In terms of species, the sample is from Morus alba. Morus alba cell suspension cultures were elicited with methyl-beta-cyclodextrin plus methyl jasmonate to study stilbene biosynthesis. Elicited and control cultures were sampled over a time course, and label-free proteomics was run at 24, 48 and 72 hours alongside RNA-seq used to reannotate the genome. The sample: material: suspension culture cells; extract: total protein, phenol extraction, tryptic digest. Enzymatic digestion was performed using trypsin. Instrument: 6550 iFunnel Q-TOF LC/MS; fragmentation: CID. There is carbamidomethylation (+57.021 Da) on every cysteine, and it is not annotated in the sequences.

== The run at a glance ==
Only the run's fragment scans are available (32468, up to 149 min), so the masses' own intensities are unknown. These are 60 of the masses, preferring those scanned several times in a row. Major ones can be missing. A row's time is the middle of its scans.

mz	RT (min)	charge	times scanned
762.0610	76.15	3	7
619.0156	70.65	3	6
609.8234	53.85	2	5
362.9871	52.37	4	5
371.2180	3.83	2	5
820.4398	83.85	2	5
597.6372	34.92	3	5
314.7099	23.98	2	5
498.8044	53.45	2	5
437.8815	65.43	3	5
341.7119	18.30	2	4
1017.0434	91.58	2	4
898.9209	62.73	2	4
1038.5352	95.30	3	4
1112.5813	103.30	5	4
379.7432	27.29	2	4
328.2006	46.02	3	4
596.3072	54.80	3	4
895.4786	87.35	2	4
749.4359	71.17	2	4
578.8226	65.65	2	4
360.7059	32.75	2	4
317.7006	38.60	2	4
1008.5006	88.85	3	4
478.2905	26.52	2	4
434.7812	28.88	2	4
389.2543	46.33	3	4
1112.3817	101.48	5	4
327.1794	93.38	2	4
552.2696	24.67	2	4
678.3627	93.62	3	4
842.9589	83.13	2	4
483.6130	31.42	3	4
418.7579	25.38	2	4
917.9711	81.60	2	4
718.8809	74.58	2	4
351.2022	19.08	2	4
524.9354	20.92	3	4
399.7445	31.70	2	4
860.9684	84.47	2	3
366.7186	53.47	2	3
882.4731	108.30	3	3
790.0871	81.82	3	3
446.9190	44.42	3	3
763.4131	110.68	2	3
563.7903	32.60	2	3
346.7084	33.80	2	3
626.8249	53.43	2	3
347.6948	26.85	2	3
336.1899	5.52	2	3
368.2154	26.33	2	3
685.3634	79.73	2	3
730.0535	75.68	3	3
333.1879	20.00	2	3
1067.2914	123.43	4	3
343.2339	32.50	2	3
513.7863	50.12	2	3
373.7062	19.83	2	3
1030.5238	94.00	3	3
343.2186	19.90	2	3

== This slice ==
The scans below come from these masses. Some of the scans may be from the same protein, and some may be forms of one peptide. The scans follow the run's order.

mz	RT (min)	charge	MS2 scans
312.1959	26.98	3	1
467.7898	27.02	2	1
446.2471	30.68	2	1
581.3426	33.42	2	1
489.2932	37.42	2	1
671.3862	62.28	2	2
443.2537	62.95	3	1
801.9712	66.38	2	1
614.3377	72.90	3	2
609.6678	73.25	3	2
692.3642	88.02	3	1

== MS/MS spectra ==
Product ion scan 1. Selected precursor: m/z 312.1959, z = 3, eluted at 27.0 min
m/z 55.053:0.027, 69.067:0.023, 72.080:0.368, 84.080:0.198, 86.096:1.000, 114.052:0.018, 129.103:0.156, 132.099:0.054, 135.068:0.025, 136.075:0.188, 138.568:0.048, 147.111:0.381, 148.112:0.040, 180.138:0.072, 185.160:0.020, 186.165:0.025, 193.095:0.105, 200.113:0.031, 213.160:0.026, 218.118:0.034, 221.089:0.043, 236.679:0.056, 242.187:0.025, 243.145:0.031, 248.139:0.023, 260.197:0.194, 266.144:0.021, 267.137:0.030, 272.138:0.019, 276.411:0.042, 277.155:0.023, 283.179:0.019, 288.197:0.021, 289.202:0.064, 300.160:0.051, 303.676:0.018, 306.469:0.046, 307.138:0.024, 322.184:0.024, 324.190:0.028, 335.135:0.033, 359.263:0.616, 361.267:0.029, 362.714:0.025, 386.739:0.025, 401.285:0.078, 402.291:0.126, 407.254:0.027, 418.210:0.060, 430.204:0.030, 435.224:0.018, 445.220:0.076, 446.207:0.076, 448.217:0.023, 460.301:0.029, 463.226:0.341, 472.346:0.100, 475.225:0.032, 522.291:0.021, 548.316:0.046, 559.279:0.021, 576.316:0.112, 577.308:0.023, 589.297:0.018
Peak labels: imm V at 72.080, imm K-NH3 at 84.080, imm L/I at 86.096, y1-H2O at 129.103, imm Y at 136.075, y1 at 147.111, y3^2 at 180.138, int(IV) at 213.160, y4^2 at 236.679, y2-H2O at 242.187, b2 at 243.145, y2 at 260.197, int(YI) at 277.155, int(NGY) at 335.135, y3 at 359.263, b4-H2O at 445.220, b4-NH3 at 446.207, int(NGYI) at 448.217, b4 at 463.226, y4 at 472.346, a5 at 548.316, b5-NH3 at 559.279, b5 at 576.316
Candidate: KNGYIVIK
Probability correct: 99%

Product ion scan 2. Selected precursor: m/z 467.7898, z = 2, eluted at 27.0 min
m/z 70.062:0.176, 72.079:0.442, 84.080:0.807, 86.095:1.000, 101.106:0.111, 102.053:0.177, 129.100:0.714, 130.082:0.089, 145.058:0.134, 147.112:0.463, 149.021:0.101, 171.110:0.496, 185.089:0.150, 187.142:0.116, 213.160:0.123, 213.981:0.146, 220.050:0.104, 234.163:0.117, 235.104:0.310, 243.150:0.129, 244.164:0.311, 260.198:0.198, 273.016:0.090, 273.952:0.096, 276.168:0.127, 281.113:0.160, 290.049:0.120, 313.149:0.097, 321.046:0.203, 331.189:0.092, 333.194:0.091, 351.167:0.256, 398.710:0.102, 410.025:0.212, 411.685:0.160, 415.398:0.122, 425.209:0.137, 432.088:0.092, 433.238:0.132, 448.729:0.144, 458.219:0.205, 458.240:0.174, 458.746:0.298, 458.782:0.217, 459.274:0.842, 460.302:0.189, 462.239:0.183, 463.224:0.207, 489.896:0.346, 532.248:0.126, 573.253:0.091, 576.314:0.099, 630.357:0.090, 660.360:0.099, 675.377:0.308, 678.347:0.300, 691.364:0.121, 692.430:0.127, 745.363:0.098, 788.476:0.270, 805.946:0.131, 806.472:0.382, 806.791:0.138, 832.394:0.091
The same neutral mass as scan 1, at another charge and at about the same time. The peaks in common include that scan's b4, b5, y1 and y2.
Peak labels: imm V at 72.079, imm K-NH3 at 84.080, imm L/I at 86.095, a1 at 101.106, y1-H2O at 129.100, y1 at 147.112, y2 at 260.198, p-H2O^2 at 458.782, p-NH3^2 at 459.274, b4 at 463.224, b5 at 576.314, b6 at 675.377, y6 at 692.430, b7 at 788.476, y7 at 806.472
Candidate: KNGYIVIK
Probability correct: 99%

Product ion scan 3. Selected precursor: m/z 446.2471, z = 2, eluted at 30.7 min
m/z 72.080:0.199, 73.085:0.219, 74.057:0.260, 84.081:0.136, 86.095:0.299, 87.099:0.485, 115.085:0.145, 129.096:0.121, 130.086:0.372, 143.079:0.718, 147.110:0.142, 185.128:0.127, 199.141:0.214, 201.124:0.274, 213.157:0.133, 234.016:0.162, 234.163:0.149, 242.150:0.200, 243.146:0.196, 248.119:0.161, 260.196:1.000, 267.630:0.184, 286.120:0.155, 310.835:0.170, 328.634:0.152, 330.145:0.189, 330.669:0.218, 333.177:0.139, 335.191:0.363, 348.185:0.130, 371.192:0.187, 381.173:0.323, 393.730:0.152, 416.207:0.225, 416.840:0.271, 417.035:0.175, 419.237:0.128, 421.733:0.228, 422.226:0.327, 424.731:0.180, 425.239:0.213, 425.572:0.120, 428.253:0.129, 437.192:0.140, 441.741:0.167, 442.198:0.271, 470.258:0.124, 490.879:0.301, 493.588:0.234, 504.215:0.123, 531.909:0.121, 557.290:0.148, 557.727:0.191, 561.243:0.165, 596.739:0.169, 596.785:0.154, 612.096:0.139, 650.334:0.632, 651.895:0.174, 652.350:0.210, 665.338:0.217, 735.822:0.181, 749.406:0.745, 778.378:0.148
Peak labels: imm V at 72.080, imm K-NH3 at 84.081, a1 at 115.085, y1-NH3 at 130.086, b1 at 143.079, b2 at 242.150, y3 at 335.191, b3 at 371.192, y4 at 422.226, b4 at 470.258, b5 at 557.290, y6 at 650.334, y7 at 749.406
Candidate: [Carbamyl]-VVEVSTSK
Probability correct: 85%

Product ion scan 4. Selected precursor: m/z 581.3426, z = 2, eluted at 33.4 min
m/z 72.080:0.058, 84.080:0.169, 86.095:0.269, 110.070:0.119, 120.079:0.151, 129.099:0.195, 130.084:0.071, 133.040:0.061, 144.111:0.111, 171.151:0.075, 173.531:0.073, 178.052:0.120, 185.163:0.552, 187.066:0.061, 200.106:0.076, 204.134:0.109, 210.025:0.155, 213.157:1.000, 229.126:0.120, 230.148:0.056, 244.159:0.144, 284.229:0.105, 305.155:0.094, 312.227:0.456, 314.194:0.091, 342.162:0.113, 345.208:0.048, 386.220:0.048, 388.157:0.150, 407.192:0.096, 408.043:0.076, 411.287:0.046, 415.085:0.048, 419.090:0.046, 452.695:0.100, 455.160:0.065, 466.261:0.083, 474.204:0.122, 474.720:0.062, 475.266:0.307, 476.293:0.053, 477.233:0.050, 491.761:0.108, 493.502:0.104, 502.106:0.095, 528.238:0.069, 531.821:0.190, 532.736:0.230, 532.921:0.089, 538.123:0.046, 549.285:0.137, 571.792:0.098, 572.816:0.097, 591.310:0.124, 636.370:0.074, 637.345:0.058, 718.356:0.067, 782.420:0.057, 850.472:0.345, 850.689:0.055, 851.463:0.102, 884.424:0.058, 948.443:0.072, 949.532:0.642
Peak labels: imm V at 72.080, imm K-NH3 at 84.080, imm L/I at 86.095, y1-NH3 at 130.084, a2 at 185.163, b2 at 213.157, y2-H2O at 230.148, a3 at 284.229, b3 at 312.227, y3 at 345.208, int(DYK) at 407.192, y8-H2O^2 at 466.261, y8^2 at 475.266, int(VVDY) at 477.233, y9^2 at 531.821, y5 at 636.370, y7 at 850.472, y8 at 949.532
Candidate: VIVVDYKPTK
Probability correct: 90%

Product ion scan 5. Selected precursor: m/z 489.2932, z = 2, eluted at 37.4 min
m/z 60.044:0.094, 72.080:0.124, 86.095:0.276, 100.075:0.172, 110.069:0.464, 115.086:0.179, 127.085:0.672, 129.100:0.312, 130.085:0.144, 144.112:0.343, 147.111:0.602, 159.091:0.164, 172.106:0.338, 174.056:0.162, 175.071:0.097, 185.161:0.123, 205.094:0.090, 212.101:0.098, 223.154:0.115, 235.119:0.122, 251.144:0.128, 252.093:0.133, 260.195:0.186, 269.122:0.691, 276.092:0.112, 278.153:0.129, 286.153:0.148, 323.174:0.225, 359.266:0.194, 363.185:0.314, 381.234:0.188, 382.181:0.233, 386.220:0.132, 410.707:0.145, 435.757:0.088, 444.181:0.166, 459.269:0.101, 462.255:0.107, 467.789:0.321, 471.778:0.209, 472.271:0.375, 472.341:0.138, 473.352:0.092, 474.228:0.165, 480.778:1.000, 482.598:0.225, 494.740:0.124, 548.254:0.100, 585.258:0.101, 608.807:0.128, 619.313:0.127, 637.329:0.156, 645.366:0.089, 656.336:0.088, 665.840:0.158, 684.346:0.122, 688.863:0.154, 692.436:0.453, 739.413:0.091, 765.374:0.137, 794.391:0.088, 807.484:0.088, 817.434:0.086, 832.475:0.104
Against scan 1, the neutral mass is about 43.01 Da heavier. Recurring here: scan 1's y1, y2, y3 and y4. Shifted by that mass: scan 1's b2 to 286.153, b5 to 619.313.
Peak labels: imm V at 72.080, imm L/I at 86.095, y1-H2O at 129.100, y1-NH3 at 130.085, a1 at 144.112, y1 at 147.111, y2 at 260.195, b2-NH3 at 269.122, b2 at 286.153, y3 at 359.266, y4 at 472.341, p-NH3^2 at 480.778, b5 at 619.313, y6 at 692.436
Candidate: K[Carbamyl]NGYIVIK
Probability correct: 90%

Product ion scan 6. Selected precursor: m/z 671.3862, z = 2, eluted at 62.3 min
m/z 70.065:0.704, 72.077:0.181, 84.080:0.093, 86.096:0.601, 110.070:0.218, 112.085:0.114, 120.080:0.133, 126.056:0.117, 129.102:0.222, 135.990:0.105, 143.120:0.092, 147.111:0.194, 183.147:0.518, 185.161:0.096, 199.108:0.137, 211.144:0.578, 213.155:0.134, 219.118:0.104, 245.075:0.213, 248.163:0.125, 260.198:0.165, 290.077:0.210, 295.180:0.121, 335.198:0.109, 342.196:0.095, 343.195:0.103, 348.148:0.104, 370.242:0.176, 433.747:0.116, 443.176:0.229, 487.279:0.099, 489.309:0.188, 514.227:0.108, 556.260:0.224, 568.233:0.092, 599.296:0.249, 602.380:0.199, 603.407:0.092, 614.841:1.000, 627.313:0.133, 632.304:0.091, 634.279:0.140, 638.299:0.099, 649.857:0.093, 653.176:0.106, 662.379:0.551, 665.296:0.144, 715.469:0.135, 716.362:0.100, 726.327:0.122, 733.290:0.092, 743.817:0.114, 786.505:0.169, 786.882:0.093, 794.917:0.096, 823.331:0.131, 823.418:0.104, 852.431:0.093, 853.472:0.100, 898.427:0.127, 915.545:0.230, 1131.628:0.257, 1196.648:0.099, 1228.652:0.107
Peak labels: imm P at 70.065, imm K-NH3 at 84.080, imm L/I at 86.096, y1-H2O at 129.102, y1 at 147.111, a2 at 183.147, int(PT) at 199.108, b2 at 211.144, int(DE) at 245.075, y2 at 260.198, int(LTQ) at 343.195, y3-H2O at 370.242, int(PTDE) at 443.176, y4 at 489.309, b5 at 556.260, y5 at 602.380, y11^2 at 614.841, p-H2O^2 at 662.379, y6 at 715.469, y7 at 786.505, b8 at 853.472, y8 at 915.545, y10 at 1131.628
Candidate: LPTDEALLTQIK
Probability correct: 99%

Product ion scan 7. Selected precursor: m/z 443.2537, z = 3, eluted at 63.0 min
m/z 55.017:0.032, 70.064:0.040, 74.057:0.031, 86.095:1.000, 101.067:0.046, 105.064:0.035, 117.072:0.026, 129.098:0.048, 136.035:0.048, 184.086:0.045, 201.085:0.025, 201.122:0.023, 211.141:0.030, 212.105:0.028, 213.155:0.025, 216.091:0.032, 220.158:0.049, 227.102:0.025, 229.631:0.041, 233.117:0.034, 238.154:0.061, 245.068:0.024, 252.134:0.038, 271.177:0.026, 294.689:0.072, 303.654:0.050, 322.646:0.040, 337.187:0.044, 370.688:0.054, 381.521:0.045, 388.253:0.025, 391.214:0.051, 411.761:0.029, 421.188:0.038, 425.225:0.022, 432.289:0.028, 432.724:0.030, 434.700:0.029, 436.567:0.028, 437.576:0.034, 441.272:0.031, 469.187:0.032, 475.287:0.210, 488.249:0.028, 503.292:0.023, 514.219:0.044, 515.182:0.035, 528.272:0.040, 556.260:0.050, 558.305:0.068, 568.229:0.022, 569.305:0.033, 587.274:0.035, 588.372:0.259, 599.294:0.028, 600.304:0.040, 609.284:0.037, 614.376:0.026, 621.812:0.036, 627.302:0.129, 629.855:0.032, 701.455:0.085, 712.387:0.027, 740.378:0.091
Peak labels: imm P at 70.064, imm L/I at 86.095, int(EA) at 201.085, int(LS) at 201.122, b2 at 211.141, y4-NH3^2 at 229.631, y5^2 at 294.689, y3 at 388.253, p-NH3^3 at 437.576, y4 at 475.287, b5 at 556.260, y5 at 588.372, b6-H2O at 609.284, b6 at 627.302, y6 at 701.455, a7 at 712.387, b7 at 740.378
Candidate: LPTDEALLSQIK
Probability correct: 99%

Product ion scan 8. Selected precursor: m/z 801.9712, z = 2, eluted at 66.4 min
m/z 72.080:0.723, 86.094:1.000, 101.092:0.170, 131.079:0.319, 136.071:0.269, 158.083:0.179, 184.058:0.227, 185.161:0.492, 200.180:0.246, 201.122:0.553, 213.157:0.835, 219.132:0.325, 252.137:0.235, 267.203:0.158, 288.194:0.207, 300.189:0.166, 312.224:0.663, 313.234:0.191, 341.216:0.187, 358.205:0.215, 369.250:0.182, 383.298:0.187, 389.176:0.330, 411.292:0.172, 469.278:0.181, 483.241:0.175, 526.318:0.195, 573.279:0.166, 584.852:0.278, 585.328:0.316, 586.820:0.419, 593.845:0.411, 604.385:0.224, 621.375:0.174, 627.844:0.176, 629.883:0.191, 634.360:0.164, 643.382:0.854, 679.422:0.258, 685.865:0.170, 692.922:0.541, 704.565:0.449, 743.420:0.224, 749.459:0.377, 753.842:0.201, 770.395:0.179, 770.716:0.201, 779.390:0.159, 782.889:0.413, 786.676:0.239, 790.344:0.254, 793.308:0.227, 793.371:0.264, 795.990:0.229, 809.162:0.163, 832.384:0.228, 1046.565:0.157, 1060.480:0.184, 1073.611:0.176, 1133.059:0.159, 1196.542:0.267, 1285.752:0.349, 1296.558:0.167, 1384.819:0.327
Peak labels: imm V at 72.080, imm L/I at 86.094, a2 at 185.161, y2-H2O at 201.122, b2 at 213.157, y2 at 219.132, y3-H2O at 300.189, b3 at 312.224, b4 at 411.292, int(PTK[Carbamyl]V) at 469.278, b5 at 526.318, b10-NH3^2 at 585.328, b10^2 at 593.845, b11^2 at 643.382, b12^2 at 692.922, b13^2 at 749.459, b11 at 1285.752, b12 at 1384.819
Candidate: VIVVDYKPTK[Carbamyl]VVLS
Probability correct: 90%

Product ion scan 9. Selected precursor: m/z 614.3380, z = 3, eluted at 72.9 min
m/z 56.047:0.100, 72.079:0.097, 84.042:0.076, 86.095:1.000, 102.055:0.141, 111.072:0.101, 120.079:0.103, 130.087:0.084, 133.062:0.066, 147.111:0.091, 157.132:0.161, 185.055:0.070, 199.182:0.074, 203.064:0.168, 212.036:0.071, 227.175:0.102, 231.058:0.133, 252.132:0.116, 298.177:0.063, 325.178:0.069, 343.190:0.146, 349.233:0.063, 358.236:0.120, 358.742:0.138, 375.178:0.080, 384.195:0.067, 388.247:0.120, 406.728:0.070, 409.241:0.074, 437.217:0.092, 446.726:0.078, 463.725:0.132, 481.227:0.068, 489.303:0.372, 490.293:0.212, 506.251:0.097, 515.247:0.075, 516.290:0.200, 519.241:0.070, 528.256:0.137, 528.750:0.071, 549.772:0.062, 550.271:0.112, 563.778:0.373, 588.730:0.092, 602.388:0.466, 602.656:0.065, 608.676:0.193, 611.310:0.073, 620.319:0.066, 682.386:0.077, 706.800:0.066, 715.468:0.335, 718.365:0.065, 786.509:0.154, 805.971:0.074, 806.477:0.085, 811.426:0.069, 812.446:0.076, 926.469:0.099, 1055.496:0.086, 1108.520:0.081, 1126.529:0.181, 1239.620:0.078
Relative to scan 6, the neutral mass is about 499.23 Da heavier. Recurring here: scan 6's y1, y4, y5, y6 and y7. Shifted by that mass: that scan's b5 to 1055.496 (b9 here).
Peak labels: imm L/I at 86.095, imm E at 102.055, y1-NH3 at 130.087, y1 at 147.111, a2 at 203.064, int(LL) at 227.175, b2 at 231.058, y6-H2O^2 at 349.233, y6^2 at 358.236, b8^2 at 463.725, y4 at 489.303, b9-H2O^2 at 519.241, b9^2 at 528.256, b10^2 at 563.778, y5 at 602.388, b11-H2O^2 at 611.310, b11^2 at 620.319, y6 at 715.468, b13-H2O^2 at 718.365, y7 at 786.509, y14^2 at 805.971, y14^2 iso1 at 806.477, b7 at 811.426, b8 at 926.469, b9 at 1055.496, b10-H2O at 1108.520, b10 at 1126.529, b11 at 1239.620
Candidate: DDLRLPTDEALLTQIK
Probability correct: 99%

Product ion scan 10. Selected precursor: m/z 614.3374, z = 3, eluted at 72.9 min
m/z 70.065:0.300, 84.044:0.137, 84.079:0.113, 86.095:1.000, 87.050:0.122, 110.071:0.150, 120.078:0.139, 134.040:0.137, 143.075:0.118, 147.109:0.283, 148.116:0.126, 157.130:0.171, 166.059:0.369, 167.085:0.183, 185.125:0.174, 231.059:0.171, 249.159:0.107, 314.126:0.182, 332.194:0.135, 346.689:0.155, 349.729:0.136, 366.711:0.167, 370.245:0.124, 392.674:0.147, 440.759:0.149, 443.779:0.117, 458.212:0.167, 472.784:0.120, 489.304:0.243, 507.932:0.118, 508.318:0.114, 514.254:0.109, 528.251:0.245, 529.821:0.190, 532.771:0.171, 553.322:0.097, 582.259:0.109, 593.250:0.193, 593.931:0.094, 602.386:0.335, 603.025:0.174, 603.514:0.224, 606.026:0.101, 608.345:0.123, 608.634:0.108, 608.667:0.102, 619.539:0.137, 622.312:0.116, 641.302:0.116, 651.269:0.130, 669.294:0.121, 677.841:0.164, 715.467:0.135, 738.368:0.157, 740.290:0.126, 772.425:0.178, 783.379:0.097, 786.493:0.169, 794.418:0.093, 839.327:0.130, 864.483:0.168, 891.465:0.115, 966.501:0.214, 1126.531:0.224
The same precursor as scan 9 and at about the same time. The peaks in common include scan 9's b2, b9^2, b10, y4, y5, y6 and y7.
Peak labels: imm P at 70.065, imm E-H2O at 84.044, imm K-NH3 at 84.079, imm L/I at 86.095, b2 at 231.059, b6-H2O^2 at 346.689, y6-NH3^2 at 349.729, y3-H2O at 370.245, y4 at 489.304, b9^2 at 528.251, y5 at 602.386, p-NH3^3 at 608.667, y6 at 715.467, y7 at 786.493, b10 at 1126.531
Candidate: DDLRLPTDEALLTQIK
Probability correct: 90%

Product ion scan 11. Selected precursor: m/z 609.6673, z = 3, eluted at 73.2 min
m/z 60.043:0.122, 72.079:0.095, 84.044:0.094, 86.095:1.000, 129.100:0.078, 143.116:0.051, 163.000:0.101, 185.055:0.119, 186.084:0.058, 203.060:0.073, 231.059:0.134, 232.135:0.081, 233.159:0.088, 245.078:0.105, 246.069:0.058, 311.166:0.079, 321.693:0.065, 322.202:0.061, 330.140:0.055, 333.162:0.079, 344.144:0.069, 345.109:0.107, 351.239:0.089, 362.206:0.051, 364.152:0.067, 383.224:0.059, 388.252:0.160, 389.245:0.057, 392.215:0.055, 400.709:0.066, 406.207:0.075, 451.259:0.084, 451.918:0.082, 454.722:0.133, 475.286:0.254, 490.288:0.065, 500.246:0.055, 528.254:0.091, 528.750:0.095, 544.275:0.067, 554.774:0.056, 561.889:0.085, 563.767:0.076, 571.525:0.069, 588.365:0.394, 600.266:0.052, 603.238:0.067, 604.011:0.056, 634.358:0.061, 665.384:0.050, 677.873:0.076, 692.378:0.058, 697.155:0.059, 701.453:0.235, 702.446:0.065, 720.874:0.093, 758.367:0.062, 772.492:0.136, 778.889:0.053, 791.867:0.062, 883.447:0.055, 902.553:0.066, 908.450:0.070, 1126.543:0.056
Against scan 7, the neutral mass is about 499.24 Da heavier. Recurring here: scan 7's y3, y4, y5 and y6. Moved by the same mass: scan 7's b6 to 1126.543 (b10 here).
Peak labels: imm E-H2O at 84.044, imm L/I at 86.095, y1-H2O at 129.100, b2 at 231.059, int(DE) at 245.078, b3 at 344.144, y3 at 388.252, b8-H2O^2 at 454.722, y4 at 475.286, b4 at 500.246, b9^2 at 528.254, b9^2 iso1 at 528.750, b10-H2O^2 at 554.774, b10^2 at 563.767, y5 at 588.365, b6-H2O at 692.378, y6 at 701.453, y7 at 772.492, b8-H2O at 908.450, b10 at 1126.543
Candidate: DDLRLPTDEALLSQIK
Probability correct: 99%

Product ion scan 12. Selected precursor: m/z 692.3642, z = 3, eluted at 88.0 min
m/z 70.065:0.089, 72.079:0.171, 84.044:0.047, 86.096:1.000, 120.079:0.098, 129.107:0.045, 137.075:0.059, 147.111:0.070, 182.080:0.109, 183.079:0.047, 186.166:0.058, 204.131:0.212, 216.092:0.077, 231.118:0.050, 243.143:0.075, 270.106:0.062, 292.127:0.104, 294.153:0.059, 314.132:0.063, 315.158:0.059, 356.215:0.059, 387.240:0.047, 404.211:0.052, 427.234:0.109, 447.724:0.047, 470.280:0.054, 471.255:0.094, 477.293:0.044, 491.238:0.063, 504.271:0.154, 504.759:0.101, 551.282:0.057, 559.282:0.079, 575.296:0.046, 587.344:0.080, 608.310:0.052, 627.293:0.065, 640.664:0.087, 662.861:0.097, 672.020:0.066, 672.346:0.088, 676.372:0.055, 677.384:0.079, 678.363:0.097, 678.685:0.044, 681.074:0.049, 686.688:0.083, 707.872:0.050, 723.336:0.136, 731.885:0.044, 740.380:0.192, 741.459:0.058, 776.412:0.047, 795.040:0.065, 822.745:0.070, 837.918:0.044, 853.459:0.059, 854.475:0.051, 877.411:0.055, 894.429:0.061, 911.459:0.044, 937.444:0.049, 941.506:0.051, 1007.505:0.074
Peak labels: imm P at 70.065, imm E-H2O at 84.044, imm L/I at 86.096, imm F at 120.079, y1 at 147.111, y2 at 204.131, int(PTD) at 314.132, y4 at 404.211, y8^2 at 447.724, y9^2 at 504.271, y5 at 551.282, y10-H2O^2 at 559.282, y6 at 608.310, b6 at 627.293, p-NH3^3 at 686.688, y7 at 723.336, b7 at 740.380, b8 at 853.459, y8-NH3 at 877.411, y8 at 894.429, y9 at 1007.505
Candidate: LPTDEALLSQIK[Carbamyl]DGFAEGK
Probability correct: 90%

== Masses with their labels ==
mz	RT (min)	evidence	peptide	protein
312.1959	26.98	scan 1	KNGYIVIK	Eukaryotic translation initiation factor 5A (W9S3D3)
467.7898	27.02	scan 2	KNGYIVIK	Eukaryotic translation initiation factor 5A (W9S3D3)
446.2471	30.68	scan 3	[Carbamyl]-VVEVSTSK	Eukaryotic translation initiation factor 5A (W9S3D3)
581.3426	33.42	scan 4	VIVVDYKPTK	Stress-response A/B barrel domain-containing protein (W9RGC5)
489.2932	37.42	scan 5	K[Carbamyl]NGYIVIK	Eukaryotic translation initiation factor 5A (W9S3D3)
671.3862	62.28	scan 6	LPTDEALLTQIK	a variant or close relative of Eukaryotic translation initiation factor 5A (W9S3D3)
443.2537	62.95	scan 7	LPTDEALLSQIK	Eukaryotic translation initiation factor 5A (W9S3D3)
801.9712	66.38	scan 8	VIVVDYKPTK[Carbamyl]VVLS	Stress-response A/B barrel domain-containing protein (W9RGC5)
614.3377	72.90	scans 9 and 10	DDLRLPTDEALLTQIK	a variant or close relative of Eukaryotic translation initiation factor 5A (W9S3D3)
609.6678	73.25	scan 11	DDLRLPTDEALLSQIK	Eukaryotic translation initiation factor 5A (W9S3D3)
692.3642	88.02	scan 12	LPTDEALLSQIK[Carbamyl]DGFAEGK	Eukaryotic translation initiation factor 5A (W9S3D3)

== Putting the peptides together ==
- Scans 1, 2, 3, 5, 6, 7, 9, 10, 11 and 12: 7 peptides of Eukaryotic translation initiation factor 5A (L484_013212, W9S3D3, Morus notabilis) or of its close relatives.
- Scans 4 and 8: 2 peptides of Stress-response A/B barrel domain-containing protein (L484_026152, W9RGC5, Morus notabilis). These scans cover residues 97-110 of its 110 residues.